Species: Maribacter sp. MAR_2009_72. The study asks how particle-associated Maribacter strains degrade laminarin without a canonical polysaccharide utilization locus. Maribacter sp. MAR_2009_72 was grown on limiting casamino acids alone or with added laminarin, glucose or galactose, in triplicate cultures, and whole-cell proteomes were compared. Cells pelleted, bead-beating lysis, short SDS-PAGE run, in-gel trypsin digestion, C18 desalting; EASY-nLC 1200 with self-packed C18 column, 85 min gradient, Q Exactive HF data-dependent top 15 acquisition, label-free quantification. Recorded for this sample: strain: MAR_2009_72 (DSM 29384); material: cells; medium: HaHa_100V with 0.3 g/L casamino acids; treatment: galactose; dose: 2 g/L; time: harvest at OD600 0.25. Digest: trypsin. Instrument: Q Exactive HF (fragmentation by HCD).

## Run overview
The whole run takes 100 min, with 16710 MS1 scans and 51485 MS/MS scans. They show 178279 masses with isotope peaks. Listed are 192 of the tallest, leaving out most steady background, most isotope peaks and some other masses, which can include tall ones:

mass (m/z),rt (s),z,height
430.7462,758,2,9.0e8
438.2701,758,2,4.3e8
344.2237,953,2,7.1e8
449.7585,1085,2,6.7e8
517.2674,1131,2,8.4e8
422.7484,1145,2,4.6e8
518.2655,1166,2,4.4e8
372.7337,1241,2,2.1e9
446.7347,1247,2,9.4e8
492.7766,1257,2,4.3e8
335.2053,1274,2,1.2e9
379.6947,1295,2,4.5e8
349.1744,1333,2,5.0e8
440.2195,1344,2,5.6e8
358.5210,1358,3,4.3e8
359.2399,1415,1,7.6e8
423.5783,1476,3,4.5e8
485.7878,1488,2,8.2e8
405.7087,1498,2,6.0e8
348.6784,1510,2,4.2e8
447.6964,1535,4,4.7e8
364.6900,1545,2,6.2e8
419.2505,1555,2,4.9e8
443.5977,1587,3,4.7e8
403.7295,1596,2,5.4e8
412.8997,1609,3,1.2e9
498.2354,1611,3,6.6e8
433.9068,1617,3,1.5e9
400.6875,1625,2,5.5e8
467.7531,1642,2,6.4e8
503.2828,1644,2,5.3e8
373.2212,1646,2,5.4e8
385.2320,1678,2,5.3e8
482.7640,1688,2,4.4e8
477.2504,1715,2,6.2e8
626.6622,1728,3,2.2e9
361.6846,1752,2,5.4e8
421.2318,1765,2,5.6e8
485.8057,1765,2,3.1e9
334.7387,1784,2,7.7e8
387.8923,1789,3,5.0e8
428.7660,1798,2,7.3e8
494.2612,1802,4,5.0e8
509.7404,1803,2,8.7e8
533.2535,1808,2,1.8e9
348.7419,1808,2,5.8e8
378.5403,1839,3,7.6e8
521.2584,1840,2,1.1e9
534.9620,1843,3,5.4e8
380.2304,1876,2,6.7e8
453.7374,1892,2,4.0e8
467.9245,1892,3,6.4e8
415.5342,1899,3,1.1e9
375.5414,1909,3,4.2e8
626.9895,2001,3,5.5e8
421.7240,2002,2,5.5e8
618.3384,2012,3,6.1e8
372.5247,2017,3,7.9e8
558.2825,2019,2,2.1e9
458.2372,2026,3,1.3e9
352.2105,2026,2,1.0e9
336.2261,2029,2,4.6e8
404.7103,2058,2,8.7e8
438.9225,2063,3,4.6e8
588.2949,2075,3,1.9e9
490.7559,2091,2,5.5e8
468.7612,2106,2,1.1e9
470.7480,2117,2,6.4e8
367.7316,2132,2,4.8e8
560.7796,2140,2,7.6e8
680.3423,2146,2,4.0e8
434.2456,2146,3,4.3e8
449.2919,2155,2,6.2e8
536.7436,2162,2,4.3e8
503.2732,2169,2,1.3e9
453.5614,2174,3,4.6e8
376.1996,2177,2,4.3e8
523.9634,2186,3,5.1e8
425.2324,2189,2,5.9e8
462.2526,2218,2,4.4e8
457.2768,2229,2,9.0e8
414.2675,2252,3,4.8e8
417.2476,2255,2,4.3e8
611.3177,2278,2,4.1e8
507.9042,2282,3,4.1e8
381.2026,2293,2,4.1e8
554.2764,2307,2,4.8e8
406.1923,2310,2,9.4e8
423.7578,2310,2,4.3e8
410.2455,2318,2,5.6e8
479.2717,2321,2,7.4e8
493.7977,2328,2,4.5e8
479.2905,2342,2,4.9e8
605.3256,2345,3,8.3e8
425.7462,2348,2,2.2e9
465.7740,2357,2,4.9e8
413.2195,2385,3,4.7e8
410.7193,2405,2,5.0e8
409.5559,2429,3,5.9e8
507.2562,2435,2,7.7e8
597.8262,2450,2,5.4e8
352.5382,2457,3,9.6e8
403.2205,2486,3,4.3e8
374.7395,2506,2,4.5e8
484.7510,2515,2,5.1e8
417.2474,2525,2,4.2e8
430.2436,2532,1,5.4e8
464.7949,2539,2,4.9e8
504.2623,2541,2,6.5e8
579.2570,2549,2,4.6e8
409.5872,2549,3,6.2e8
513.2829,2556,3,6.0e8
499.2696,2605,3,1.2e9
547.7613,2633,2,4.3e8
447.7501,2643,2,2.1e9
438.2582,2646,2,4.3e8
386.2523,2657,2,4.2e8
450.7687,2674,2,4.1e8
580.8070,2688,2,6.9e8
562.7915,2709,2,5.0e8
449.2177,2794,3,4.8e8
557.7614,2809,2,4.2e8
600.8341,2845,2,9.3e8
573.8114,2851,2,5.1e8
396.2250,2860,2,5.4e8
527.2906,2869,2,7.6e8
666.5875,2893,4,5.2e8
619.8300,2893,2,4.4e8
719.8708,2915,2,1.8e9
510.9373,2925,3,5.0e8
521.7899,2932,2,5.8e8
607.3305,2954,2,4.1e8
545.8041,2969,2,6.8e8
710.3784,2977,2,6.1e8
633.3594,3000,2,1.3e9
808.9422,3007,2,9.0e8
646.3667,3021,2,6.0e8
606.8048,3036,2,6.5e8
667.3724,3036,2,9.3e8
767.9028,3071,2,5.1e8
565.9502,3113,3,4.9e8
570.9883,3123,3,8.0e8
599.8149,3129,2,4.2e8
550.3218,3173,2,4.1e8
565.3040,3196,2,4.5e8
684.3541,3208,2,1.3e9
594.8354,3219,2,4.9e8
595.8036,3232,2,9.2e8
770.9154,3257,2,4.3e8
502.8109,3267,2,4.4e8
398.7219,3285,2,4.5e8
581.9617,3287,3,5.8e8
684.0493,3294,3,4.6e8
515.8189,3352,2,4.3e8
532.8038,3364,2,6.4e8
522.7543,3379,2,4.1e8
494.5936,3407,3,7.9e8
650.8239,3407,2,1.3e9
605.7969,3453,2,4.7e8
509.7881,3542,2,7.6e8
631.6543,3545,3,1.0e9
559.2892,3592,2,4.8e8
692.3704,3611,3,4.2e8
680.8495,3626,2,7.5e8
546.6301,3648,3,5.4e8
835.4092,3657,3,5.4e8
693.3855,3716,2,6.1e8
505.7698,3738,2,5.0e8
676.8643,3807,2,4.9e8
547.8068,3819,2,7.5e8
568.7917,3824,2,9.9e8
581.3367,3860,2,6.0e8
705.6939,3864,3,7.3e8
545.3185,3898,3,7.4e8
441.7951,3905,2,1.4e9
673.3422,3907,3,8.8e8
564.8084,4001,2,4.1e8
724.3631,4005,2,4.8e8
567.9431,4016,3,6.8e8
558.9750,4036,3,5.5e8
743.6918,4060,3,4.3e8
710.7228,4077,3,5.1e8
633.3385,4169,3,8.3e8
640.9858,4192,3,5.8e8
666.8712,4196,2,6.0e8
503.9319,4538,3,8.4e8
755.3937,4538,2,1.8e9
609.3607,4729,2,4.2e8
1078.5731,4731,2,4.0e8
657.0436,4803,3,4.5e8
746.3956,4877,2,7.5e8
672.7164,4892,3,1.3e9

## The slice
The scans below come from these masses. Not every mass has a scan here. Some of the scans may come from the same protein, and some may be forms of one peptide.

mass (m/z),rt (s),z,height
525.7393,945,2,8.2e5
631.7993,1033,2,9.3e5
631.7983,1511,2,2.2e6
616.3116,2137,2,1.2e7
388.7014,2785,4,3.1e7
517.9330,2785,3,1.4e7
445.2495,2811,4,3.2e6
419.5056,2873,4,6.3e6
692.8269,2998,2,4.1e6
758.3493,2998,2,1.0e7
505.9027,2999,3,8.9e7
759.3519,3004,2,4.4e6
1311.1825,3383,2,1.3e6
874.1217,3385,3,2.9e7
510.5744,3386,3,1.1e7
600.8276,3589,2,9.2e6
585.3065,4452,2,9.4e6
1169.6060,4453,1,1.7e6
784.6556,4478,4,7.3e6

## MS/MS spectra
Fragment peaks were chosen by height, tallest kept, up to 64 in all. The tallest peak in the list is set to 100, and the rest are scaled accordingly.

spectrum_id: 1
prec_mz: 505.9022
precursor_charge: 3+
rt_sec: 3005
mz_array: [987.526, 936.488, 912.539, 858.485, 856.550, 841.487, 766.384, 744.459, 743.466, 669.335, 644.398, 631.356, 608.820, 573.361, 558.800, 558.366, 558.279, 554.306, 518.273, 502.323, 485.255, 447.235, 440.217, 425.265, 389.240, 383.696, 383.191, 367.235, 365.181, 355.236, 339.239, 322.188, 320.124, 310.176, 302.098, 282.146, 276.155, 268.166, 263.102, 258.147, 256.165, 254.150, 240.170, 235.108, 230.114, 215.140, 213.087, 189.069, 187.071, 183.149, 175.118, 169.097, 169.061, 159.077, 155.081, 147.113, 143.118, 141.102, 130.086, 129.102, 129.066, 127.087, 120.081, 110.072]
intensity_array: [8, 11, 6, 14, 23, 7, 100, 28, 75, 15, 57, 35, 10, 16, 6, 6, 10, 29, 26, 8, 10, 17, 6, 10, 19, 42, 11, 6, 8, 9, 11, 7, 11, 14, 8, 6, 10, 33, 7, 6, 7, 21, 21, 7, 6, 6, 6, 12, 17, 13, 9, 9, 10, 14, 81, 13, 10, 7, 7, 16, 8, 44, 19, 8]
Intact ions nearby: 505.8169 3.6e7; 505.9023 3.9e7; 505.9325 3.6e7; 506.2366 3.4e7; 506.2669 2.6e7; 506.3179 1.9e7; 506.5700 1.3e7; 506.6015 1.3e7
Putative peptide: MGEDFGIPDEHIR
Confidence: 99%
Lower-ranked matches: n/a
Peak assignments:
110.072: Imm-H
120.081: Imm-F
175.118: y1
189.069: b2
302.098: int(GED)
320.124: int(DFG)
383.191: int(GIPD)
383.696: y6^2
425.265: y3
554.306: y4
669.335: y5
766.384: y6
936.488: y8
Likely co-fragmented peptide: GPIVAAILEK/2 at m/z 505.82, with y1 147.113, b2 155.081, b3 268.166, y2 276.155, b4 367.235, y3 389.240, y4 502.323, y5 573.361, y6 644.398, y7 743.466, y8 856.550

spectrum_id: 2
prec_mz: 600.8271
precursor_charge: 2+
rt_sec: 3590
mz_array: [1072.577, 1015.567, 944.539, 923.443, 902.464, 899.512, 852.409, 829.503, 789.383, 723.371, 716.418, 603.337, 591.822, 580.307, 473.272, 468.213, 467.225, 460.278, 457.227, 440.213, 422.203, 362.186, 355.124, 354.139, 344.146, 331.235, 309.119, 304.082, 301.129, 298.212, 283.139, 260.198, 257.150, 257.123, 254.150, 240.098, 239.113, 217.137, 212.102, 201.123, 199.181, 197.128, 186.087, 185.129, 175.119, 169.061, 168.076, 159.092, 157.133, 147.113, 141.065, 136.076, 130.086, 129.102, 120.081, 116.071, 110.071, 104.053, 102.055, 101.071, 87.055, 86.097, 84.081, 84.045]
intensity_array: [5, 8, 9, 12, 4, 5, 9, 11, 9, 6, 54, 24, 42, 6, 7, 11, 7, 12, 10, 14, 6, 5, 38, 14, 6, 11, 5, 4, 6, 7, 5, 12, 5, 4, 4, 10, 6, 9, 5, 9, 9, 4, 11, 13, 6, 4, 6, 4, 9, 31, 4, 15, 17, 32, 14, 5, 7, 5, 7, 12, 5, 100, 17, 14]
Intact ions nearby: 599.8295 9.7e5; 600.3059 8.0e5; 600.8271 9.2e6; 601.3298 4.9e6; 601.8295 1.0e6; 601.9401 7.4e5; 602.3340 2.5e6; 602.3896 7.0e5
Putative peptide: QGADILE[+14.0157]EALK
Confidence: 90%
Lower-ranked matches: n/a
Peak assignments:
84.045: Imm-E-H2O
84.081: Imm-K-NH3
86.097: Imm-L/I
101.071: a1
102.055: Imm-E
129.102: y1-H2O
130.086: y1-NH3
147.113: y1
157.133: int(AL-CO)
168.076: b2-H2O
169.061: b2-NH3
185.129: int(AL)
186.087: b2
239.113: b3-H2O
240.098: b3-NH3
257.123: b3
257.150: int(LE[+14.0157])
260.198: y2
331.235: y3
344.146: int(E[+14.0157]EA)
354.139: b4-H2O
355.124: b4-NH3
457.227: int(LE[+14.0157]EA)
460.278: y4
467.225: b5-H2O
468.213: b5-NH3
580.307: b6-H2O
591.822: precursor-H2O^2
603.337: y5
716.418: y6
723.371: b7-H2O
829.503: y7
852.409: b8-H2O
923.443: b9-H2O
944.539: y8
1015.567: y9
1072.577: y10

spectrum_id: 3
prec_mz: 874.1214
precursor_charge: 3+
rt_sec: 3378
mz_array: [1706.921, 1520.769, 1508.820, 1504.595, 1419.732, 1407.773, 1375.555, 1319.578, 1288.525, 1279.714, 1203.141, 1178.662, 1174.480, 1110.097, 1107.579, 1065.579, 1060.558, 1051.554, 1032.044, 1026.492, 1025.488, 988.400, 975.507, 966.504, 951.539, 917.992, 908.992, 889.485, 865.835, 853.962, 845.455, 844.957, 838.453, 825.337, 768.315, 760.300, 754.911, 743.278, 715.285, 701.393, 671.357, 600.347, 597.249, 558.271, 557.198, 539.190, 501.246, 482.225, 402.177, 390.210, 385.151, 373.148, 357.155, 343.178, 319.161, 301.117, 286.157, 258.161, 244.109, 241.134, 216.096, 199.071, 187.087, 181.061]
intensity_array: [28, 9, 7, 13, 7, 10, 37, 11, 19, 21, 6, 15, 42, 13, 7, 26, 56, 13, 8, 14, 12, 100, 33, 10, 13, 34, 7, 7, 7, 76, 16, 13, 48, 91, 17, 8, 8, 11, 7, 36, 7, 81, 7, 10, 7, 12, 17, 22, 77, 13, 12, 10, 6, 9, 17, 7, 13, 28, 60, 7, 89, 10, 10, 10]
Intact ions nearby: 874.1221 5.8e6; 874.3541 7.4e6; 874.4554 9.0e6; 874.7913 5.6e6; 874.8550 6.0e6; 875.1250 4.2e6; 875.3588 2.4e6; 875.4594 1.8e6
Putative peptide: SQWVGIDGAPTTQTLNIHTPISQR
Confidence: 99%
Lower-ranked matches: n/a
Peak assignments:
199.071: b2-NH3
216.096: b2
258.161: int(WV-CO)
286.157: int(WV)
343.178: int(WVG)
385.151: b3-NH3
390.210: y3
402.177: b3
501.246: b4
558.271: b5
600.347: y5
671.357: b6
701.393: y6
754.911: y13^2
838.453: y7
844.957: y15-H2O^2
845.455: y15-NH3^2
853.962: y15^2
889.485: y16^2
908.992: y17-H2O^2
917.992: y17^2
951.539: y8
966.504: y18-H2O^2
975.507: y18^2
1032.044: y19^2
1051.554: y20-H2O^2
1060.558: y20^2
1065.579: y9
1110.097: y21^2
1178.662: y10
1203.141: y22^2
1279.714: y11
1407.773: y12
1508.820: y13
1706.921: y15
Likely co-fragmented peptide: GWESNWYGGNDYGDK/2 at m/z 874.35, with b2 244.109, y3 319.161, b3 373.148, y4 482.225, y5 597.249, b6 760.300, y7 768.315, y8 825.337, y9 988.400, y10 1174.480, y11 1288.525, y12 1375.555, y13 1504.595

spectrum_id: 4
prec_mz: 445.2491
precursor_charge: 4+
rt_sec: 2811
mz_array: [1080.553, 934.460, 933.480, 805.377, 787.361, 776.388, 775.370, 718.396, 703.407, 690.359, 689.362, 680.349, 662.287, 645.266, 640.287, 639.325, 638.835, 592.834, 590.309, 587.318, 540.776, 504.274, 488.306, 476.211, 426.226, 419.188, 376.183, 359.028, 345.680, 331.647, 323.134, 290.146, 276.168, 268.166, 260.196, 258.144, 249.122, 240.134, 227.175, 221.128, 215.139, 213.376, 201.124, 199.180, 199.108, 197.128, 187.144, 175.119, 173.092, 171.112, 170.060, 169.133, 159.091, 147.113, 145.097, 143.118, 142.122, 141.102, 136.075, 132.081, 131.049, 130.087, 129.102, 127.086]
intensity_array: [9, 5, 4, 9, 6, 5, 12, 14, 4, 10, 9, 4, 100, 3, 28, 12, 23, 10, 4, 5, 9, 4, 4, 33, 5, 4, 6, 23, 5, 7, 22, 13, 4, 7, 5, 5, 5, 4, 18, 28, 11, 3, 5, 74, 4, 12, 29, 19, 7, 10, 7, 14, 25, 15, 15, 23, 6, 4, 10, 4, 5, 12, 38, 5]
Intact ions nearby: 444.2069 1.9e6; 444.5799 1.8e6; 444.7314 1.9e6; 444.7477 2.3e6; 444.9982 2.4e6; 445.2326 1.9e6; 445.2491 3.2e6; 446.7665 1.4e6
Putative peptide: ATIITPVFKDWKNDK picked at isotope +2
Confidence: 99%
Lower-ranked matches: n/a
Peak assignments:
129.102: y1-H2O
130.087: y1-NH3
145.097: a2
147.113: y1
159.091: Imm-W
173.092: b2
268.166: b3-H2O
345.680: y5^2
376.183: y3
426.226: y10^3
504.274: y4
540.776: y8^2
587.318: int(PVFKD)
590.309: y9^2
638.835: y10^2
680.349: y11-H2O^2
689.362: y11^2
690.359: y5
787.361: y6-H2O
805.377: y6
933.480: y7
1080.553: y8

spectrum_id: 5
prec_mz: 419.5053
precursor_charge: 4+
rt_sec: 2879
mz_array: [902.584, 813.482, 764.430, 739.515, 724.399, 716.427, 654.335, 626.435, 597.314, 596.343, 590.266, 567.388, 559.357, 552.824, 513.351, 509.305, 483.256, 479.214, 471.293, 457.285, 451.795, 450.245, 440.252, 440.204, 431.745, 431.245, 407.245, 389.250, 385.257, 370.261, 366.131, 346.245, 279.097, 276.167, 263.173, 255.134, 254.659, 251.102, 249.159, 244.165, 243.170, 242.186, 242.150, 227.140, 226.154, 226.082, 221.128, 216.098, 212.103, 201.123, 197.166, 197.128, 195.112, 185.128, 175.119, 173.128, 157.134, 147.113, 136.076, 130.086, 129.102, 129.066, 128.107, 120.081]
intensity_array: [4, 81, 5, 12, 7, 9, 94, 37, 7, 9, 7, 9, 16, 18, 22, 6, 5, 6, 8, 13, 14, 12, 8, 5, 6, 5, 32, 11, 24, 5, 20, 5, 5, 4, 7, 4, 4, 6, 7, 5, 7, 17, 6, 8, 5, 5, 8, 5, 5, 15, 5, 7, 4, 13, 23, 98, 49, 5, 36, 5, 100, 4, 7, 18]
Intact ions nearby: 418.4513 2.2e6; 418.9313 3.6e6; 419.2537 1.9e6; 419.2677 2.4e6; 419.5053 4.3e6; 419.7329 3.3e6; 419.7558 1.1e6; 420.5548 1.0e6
Putative peptide: KISQISDYIIKPIR picked at isotope +1
Confidence: 99%
Lower-ranked matches: n/a
Peak assignments:
136.076: Imm-Y
175.119: y1
242.186: b2
366.131: int(SDY)
370.261: y6^2
385.257: y3
440.252: b4-NH3
451.795: y7^2
479.214: int(ISDY)
509.305: y8^2
513.351: y4
552.824: y9^2
626.435: y5
739.515: y6
902.584: y7

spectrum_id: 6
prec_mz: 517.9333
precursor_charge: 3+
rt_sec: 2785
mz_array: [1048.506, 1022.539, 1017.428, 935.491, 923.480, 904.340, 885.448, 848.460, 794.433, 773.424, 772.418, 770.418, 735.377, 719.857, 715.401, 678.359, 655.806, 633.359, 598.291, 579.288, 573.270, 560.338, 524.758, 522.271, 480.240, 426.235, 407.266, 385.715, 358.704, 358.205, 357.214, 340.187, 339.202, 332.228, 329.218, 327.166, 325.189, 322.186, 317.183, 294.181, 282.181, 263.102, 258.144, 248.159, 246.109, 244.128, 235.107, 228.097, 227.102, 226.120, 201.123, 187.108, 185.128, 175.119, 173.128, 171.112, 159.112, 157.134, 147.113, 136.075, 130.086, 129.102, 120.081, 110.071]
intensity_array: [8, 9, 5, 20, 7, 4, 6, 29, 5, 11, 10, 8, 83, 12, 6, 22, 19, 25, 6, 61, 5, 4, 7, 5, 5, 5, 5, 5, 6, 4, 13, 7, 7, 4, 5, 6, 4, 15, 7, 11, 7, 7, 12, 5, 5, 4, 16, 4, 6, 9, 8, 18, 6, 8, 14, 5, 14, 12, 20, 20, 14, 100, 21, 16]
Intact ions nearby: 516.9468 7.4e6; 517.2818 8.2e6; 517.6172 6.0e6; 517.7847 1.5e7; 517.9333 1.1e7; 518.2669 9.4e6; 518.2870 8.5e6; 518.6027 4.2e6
Putative peptide: IKDFYDHPELFK
Confidence: 99%
Lower-ranked matches: n/a
Peak assignments:
110.071: Imm-H
120.081: Imm-F
129.102: y1-H2O
130.086: y1-NH3
136.075: Imm-Y
147.113: y1
244.128: b4-NH3^2
294.181: y2
317.183: y5^2
329.218: a3
339.202: b3-H2O
340.187: b3-NH3
357.214: b3
385.715: y6^2
407.266: y3
480.240: y11^3
524.758: y8^2
573.270: b9^2
598.291: y9^2
633.359: y5
655.806: y10^2
719.857: y11^2
770.418: y6
885.448: y7
1048.506: y8
Likely co-fragmented peptide: VSIGVGAEFR/2 at m/z 517.78, with y1 175.119, b2 187.108, y2 322.186, y4 522.271, y5 579.288, y6 678.359, y7 735.377, y8 848.460, y9 935.491

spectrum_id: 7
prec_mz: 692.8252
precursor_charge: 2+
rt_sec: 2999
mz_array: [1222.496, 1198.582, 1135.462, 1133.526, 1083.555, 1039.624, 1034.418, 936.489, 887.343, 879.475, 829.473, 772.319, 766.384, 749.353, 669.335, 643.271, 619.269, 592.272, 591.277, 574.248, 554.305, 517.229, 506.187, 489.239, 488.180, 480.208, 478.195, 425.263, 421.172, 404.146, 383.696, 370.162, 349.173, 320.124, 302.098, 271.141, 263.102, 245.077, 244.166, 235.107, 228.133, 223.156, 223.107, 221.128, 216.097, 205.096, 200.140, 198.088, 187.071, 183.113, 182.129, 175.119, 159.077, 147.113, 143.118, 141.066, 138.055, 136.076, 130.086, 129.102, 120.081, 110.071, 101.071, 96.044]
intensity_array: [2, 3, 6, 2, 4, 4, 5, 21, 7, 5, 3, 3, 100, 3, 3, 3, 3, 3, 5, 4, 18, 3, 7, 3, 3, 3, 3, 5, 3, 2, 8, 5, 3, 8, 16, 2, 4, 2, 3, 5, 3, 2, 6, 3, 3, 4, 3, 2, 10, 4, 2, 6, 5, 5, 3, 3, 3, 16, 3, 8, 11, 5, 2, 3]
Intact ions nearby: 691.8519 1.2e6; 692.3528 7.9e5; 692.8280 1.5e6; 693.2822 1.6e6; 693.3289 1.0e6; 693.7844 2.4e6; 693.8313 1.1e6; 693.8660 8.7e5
Against scan 1, the neutral mass is about 131.05 Da lighter. The two peak together, so the shorter may have broken off the longer in the ion source. Recurring here: that scan's y1, y3, y4, y5, y6, y6^2 and y8.
Putative peptide: GEDFGIPDEHIR
Confidence: 99%
Lower-ranked matches: n/a
Peak assignments:
110.071: Imm-H
120.081: Imm-F
159.077: a2
175.119: y1
187.071: b2
205.096: int(FG)
235.107: int(DF-CO)
245.077: int(ED)
263.102: int(DF)
302.098: b3
320.124: int(DFG)
383.696: y6^2
425.263: y3
478.195: a5
488.180: b5-H2O
506.187: b5
554.305: y4
591.277: y10-NH3^2
592.272: int(PDEHI)
619.269: b6
669.335: y5
749.353: y6-NH3
766.384: y6
879.475: y7
936.489: y8
1083.555: y9
1198.582: y10

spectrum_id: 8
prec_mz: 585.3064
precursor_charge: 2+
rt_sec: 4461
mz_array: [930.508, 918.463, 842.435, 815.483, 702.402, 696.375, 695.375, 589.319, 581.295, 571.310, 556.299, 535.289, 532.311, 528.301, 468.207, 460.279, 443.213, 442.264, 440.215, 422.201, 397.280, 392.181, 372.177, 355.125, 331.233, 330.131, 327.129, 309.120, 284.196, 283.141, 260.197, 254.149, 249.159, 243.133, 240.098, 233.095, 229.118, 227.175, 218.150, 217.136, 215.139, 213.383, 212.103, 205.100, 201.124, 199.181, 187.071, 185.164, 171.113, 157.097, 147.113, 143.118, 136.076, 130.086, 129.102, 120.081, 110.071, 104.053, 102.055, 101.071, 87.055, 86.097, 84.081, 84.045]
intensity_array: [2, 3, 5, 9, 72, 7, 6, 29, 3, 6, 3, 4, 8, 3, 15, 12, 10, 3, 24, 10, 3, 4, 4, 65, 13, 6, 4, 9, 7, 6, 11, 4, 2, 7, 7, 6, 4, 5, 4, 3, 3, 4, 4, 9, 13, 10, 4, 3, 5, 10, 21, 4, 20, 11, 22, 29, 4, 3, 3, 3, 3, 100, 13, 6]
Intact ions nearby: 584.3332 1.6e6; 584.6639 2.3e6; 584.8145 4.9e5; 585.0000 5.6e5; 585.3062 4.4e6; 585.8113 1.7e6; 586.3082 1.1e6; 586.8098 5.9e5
Compared with scan 2, the neutral mass is about 31.04 Da lighter. Recurring here: that scan's y1, y2, y3 and y4.
Putative peptide: [-17.0265]-QGADILEEALK
Confidence: 99%
Lower-ranked matches: n/a
Peak assignments:
84.045: a1
84.081: Imm-K-NH3
86.097: Imm-L/I
101.071: Imm-Q
102.055: Imm-E
129.102: y1-H2O
130.086: y1-NH3
147.113: y1
187.071: int(AD)
199.181: int(IL-CO)
201.124: int(DI-CO)
212.103: a3
215.139: int(LE-CO)
227.175: int(IL)
229.118: int(DI)
240.098: b3
243.133: int(LE)
260.197: y2
327.129: a4
330.131: int(EEA)
331.233: y3
355.125: b4
372.177: int(LEE)
440.215: a5
442.264: y4-H2O
443.213: int(LEEA)
460.279: y4
468.207: b5
571.310: y5-H2O
581.295: b6
589.319: y5
702.402: y6
815.483: y7
930.508: y8
Likely co-fragmented peptide: VALILGDNIFYGSGLAK/3 at m/z 584.33, with b2 171.113, y2 218.150, b3 284.196, b4 397.280, y6 532.311, y7 695.375, y8 842.435

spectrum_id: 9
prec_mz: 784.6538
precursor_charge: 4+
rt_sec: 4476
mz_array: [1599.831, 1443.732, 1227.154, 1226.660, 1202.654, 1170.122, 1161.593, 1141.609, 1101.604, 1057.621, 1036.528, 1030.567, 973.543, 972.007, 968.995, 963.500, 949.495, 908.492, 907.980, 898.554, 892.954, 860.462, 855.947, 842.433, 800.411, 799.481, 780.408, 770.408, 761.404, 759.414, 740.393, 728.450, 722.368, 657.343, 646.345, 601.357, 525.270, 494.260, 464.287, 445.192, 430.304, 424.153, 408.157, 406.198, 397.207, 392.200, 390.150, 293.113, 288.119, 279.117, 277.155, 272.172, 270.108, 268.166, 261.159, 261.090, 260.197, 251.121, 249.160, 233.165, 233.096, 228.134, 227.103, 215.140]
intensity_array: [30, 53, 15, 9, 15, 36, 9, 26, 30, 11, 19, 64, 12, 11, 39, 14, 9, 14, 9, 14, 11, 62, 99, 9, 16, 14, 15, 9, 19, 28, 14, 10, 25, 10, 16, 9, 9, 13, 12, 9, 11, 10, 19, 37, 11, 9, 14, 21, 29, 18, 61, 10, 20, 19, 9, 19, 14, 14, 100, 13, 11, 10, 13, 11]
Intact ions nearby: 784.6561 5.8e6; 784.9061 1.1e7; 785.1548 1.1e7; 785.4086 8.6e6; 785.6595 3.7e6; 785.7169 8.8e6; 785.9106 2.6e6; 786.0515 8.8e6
Putative peptide: LYEMFLGPLEQSKPWNTAGITGTHGFLK
Confidence: 98%
Lower-ranked matches: n/a
Peak assignments:
215.140: int(IT)
233.096: int(EM-CO)
233.165: int(FL-CO)
249.160: a2
251.121: int(MF-CO)
260.197: y2
261.090: int(EM)
261.159: int(FL)
268.166: int(LGP)
277.155: b2
279.117: int(MF)
293.113: int(YE)
390.150: int(EMF-H2O)
392.200: int(MFL)
397.207: int(GPLE)
406.198: b3
408.157: int(EMF)
424.153: int(YEM)
464.287: y4
759.414: y7
761.404: y21^3
780.408: y22^3
800.411: y15^2
855.947: y16-NH3^2
860.462: y8
907.980: y17^2
963.500: y18-NH3^2
972.007: y18^2
973.543: y9
1030.567: y10
1036.528: y19^2
1101.604: y11
1141.609: y21^2
1161.593: y22-NH3^2
1170.122: y22^2
1202.654: y12
1226.660: y23^2
1227.154: y23^2 iso1
1599.831: y15

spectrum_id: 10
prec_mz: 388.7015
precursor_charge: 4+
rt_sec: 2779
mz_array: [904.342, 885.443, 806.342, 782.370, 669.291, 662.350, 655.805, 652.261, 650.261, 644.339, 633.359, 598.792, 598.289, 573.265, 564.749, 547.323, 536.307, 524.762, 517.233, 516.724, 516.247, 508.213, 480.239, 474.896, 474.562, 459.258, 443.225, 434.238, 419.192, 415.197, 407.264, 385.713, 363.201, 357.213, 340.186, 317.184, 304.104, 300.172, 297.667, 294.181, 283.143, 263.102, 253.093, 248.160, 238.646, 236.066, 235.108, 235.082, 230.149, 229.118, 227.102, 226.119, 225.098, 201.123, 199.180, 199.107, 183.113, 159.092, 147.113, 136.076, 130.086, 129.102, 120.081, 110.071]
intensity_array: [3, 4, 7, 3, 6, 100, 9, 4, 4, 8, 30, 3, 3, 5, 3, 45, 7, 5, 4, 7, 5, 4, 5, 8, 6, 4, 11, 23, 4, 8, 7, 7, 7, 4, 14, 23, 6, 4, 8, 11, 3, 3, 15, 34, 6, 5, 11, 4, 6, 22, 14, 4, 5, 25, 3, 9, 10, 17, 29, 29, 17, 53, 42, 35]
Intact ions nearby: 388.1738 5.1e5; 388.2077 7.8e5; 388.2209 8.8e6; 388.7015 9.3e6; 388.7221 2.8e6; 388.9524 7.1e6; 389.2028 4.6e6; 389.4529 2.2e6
The same neutral mass as scan 6, at another charge and at about the same time. Shared peaks include scan 6's y5, y5^2, y6^2, y7, y8^2, y9^2, y10^2 and y11^3.
Putative peptide: IKDFYDHPELFK
Confidence: 99%
Lower-ranked matches: n/a
Peak assignments:
110.071: Imm-H
120.081: Imm-F
129.102: y1-H2O
130.086: y1-NH3
136.076: Imm-Y
147.113: y1
294.181: y2
317.184: y5^2
340.186: b3-NH3
357.213: b3
385.713: y6^2
407.264: y3
443.225: y7^2
480.239: y11^3
516.247: y8-NH3^2
524.762: y8^2
536.307: y4
564.749: b9-NH3^2
573.265: b9^2
598.289: y9^2
598.792: y9^2 iso1
633.359: y5
655.805: y10^2
782.370: b6
885.443: y7

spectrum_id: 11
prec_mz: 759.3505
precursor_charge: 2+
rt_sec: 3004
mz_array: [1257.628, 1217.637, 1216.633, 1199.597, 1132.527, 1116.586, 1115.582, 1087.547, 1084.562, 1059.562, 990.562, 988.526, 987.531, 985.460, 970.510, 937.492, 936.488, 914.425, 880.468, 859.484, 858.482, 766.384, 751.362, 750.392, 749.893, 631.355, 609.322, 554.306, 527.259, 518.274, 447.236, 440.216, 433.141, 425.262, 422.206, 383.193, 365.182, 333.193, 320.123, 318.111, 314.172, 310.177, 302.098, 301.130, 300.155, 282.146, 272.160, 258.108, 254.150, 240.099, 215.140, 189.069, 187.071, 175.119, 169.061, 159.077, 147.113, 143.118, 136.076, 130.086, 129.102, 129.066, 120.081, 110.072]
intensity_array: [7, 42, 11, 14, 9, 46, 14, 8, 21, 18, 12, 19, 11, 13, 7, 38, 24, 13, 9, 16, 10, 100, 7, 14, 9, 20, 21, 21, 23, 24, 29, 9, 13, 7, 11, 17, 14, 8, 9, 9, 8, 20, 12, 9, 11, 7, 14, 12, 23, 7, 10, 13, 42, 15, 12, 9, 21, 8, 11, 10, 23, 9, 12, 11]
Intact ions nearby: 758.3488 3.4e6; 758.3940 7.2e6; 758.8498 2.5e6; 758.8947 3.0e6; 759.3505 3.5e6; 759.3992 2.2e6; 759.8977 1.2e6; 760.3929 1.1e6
Putative peptide: MGEDFGIPDEHIR picked at isotope +2
Confidence: 99%
Lower-ranked matches: n/a
Peak assignments:
110.072: Imm-H
120.081: Imm-F
175.119: y1
189.069: b2
302.098: int(GED)
318.111: b3
320.123: int(DFG)
383.193: int(GIPD)
425.262: y3
433.141: b4
554.306: y4
766.384: y6
936.488: y8
937.492: y8 iso1

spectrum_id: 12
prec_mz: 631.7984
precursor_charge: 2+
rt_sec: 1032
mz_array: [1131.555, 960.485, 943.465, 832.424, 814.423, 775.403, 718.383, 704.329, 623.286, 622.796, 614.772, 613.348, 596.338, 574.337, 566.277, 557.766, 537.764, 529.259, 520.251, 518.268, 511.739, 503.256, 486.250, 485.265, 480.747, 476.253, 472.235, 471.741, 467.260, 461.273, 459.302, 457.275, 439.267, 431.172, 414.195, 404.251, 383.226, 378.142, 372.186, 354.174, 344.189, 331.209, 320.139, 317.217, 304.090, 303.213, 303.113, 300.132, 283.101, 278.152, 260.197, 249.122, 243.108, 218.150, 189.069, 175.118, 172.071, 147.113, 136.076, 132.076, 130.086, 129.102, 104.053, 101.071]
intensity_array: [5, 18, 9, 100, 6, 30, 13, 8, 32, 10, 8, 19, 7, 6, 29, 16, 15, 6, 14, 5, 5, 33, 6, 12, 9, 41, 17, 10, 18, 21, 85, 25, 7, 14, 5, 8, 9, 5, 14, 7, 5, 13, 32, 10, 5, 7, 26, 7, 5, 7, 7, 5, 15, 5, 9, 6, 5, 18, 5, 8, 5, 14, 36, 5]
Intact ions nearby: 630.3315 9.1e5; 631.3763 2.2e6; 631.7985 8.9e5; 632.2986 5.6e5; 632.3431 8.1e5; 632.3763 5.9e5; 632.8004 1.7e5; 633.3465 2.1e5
Putative peptide: MGNQGGSGDGVRK
Confidence: 99%
Lower-ranked matches: n/a
Peak assignments:
101.071: Imm-Q
104.053: Imm-M
129.102: y1-H2O
130.086: y1-NH3
147.113: y1
172.071: int(GN)
189.069: b2
243.108: int(NQ)
300.132: int(GNQ)
303.113: b3
303.213: y2
431.172: b4
459.302: y4
471.741: y10-H2O^2
472.235: y10-NH3^2
480.747: y10^2
529.259: y11-NH3^2
537.764: y11^2
557.766: y12-NH3^2
566.277: y12^2
574.337: y5
613.348: y6-H2O
622.796: precursor-H2O^2
623.286: precursor-NH3^2
718.383: y7
775.403: y8
814.423: y9-H2O
832.424: y9
943.465: y10-NH3
960.485: y10
1131.555: y12

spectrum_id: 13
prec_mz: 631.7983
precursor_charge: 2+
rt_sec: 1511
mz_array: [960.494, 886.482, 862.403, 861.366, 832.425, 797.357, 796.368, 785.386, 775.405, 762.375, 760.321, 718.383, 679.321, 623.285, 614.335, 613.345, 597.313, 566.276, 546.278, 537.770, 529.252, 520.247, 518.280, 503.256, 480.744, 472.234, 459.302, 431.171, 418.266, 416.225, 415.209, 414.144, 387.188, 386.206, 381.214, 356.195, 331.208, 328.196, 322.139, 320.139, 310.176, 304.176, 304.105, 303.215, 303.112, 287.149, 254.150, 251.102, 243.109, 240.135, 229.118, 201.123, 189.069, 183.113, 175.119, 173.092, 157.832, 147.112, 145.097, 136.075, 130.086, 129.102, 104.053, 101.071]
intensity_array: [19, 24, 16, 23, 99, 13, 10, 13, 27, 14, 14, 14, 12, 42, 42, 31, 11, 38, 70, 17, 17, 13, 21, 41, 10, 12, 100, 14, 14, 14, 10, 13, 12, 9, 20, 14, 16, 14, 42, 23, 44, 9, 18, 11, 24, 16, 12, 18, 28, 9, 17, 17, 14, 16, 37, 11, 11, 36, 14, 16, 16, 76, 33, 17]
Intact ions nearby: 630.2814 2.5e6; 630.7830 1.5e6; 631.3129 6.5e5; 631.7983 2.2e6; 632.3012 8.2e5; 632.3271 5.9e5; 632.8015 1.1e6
Same precursor as scan 12, but 8 min later. Shared peaks include that scan's y4, y7, y8, y9, y10, y10^2, y11^2 and y12^2.
Putative peptide: MGNQGGSGDGVRK
Confidence: 99%
Lower-ranked matches: n/a
Peak assignments:
101.071: Imm-Q
104.053: Imm-M
129.102: y1-H2O
130.086: y1-NH3
147.112: y1
189.069: b2
243.109: int(NQ)
303.112: b3
303.215: y2
414.144: b4-NH3
431.171: b4
459.302: y4
472.234: y10-NH3^2
480.744: y10^2
529.252: y11-NH3^2
537.770: y11^2
566.276: y12^2
613.345: y6-H2O
623.285: precursor-NH3^2
718.383: y7
775.405: y8
832.425: y9
960.494: y10

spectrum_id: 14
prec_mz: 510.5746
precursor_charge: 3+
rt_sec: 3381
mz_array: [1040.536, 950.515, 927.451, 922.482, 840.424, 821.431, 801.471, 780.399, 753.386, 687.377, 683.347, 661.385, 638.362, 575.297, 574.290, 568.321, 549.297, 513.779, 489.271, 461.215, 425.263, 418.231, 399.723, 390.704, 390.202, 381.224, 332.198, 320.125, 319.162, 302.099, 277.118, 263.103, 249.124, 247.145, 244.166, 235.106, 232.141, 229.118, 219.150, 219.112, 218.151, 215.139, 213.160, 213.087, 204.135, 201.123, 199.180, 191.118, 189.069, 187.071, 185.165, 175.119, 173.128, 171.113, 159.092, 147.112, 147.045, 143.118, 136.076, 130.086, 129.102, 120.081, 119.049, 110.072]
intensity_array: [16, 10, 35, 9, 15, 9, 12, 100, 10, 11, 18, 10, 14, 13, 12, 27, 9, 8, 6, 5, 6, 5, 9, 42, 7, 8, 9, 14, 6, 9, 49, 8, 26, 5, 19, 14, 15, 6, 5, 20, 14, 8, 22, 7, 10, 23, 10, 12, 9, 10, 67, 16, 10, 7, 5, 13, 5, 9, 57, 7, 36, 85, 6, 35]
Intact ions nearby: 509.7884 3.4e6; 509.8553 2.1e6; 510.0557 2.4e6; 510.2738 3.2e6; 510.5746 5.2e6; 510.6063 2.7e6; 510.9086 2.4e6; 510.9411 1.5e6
Against scan 1, the neutral mass is about 14.02 Da heavier. The peaks in common include that scan's b2, y1 and y3. Shifted by that mass, divided by the ion's charge: scan 1's y4 to 568.321, y5 to 683.347, y6 to 780.399, y6^2 to 390.704, y8 to 950.515.
Putative peptide: MGEDFGIPDE[+14.0157]HIR
Confidence: 90%
Lower-ranked matches: n/a
Peak assignments:
110.072: Imm-H
120.081: Imm-F
175.119: y1
189.069: b2
302.099: int(GED)
320.125: int(DFG)
390.704: y6^2
425.263: y3
549.297: y9^2
568.321: y4
683.347: y5
780.399: y6
950.515: y8

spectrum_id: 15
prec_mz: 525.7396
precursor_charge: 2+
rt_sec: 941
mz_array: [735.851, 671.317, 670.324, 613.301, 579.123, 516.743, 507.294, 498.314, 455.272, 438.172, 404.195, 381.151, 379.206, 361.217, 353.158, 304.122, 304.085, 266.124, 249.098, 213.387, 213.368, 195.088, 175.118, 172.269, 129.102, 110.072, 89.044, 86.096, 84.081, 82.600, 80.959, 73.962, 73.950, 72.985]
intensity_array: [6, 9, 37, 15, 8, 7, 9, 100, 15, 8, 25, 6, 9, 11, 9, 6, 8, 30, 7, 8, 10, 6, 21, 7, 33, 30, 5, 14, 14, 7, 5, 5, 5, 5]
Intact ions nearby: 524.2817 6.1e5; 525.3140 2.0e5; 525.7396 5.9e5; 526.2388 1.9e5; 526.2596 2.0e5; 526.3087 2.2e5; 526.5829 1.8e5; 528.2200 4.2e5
Putative peptide: GGEHGHDSVR
Confidence: 99%
Lower-ranked matches: n/a
Peak assignments:
110.072: Imm-H
175.118: y1
353.158: a4
361.217: y3
381.151: b4
404.195: y7^2
438.172: b5
613.301: y5
670.324: y6

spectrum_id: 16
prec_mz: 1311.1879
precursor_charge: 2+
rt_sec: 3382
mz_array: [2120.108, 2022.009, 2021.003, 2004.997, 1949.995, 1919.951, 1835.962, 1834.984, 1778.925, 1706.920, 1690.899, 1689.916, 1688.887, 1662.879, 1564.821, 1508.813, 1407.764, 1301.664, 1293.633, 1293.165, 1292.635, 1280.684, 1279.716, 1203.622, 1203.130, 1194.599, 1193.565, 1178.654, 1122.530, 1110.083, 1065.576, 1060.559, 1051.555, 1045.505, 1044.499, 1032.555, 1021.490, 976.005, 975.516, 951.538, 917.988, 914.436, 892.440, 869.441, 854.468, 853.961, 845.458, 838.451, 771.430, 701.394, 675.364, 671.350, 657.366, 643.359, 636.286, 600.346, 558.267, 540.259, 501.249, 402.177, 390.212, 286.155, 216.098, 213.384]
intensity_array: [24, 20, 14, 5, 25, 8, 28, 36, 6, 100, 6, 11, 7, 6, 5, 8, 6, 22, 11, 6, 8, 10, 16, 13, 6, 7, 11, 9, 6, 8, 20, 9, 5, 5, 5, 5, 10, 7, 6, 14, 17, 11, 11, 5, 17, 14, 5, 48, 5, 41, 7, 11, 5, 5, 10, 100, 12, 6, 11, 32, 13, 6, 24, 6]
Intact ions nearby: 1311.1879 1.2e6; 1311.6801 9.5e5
Putative peptide: SQWVGIDGAPTTQTLNIHTPISQR picked at isotope +1
Confidence: 99%
Lower-ranked matches: n/a
Peak assignments:
216.098: b2
286.155: y2-NH3
390.212: y3
402.177: b3
501.249: b4
540.259: b5-H2O
558.267: b5
600.346: y5
643.359: a6
671.350: b6
701.394: y6
838.451: y7
845.458: y15-NH3^2
853.961: y15^2
854.468: y15^2 iso1
914.436: b9
917.988: y17^2
951.538: y8
975.516: y18^2
1051.555: y20-H2O^2
1060.559: y20^2
1065.576: y9
1110.083: y21^2
1178.654: y10
1203.130: y22^2
1203.622: y22^2 iso1
1279.716: y11
1301.664: precursor-H2O^2
1407.764: y12
1508.813: y13
1688.887: y15-H2O
1706.920: y15
1834.984: y17
1919.951: b18
1949.995: y18
2021.003: b19
2022.009: b19 iso1
2120.108: y20

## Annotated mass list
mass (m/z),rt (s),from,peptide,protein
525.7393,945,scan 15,GGEHGHDSVR,-
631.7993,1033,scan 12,MGNQGGSGDGVRK,-
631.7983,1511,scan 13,MGNQGGSGDGVRK,-
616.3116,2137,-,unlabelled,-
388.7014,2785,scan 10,IKDFYDHPELFK,-
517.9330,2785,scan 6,IKDFYDHPELFK,-
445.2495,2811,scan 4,ATIITPVFKDWKNDK picked at isotope +2,-
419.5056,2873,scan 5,KISQISDYIIKPIR picked at isotope +1,-
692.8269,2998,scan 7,GEDFGIPDEHIR,nqrF
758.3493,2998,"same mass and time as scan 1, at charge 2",MGEDFGIPDEHIR,nqrF
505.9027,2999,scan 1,MGEDFGIPDEHIR,nqrF
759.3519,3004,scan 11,MGEDFGIPDEHIR picked at isotope +2,nqrF
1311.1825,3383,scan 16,SQWVGIDGAPTTQTLNIHTPISQR picked at isotope +1,-
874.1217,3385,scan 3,SQWVGIDGAPTTQTLNIHTPISQR,-
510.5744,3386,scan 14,MGEDFGIPDE[+14.0157]HIR,nqrF
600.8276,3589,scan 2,QGADILE[+14.0157]EALK,-
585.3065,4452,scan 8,[-17.0265]-QGADILEEALK,-
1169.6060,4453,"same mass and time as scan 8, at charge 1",[-17.0265]-QGADILEEALK,-
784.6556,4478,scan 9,LYEMFLGPLEQSKPWNTAGITGTHGFLK,-

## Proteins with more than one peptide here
- Scans 1, 7, 11 and 14: 2 peptides of Na(+)-translocating NADH-quinone reductase subunit F (nqrF, A0ABY0U1D3, Maribacter dokdonensis). These scans cover residues 417-429 of its 435 residues.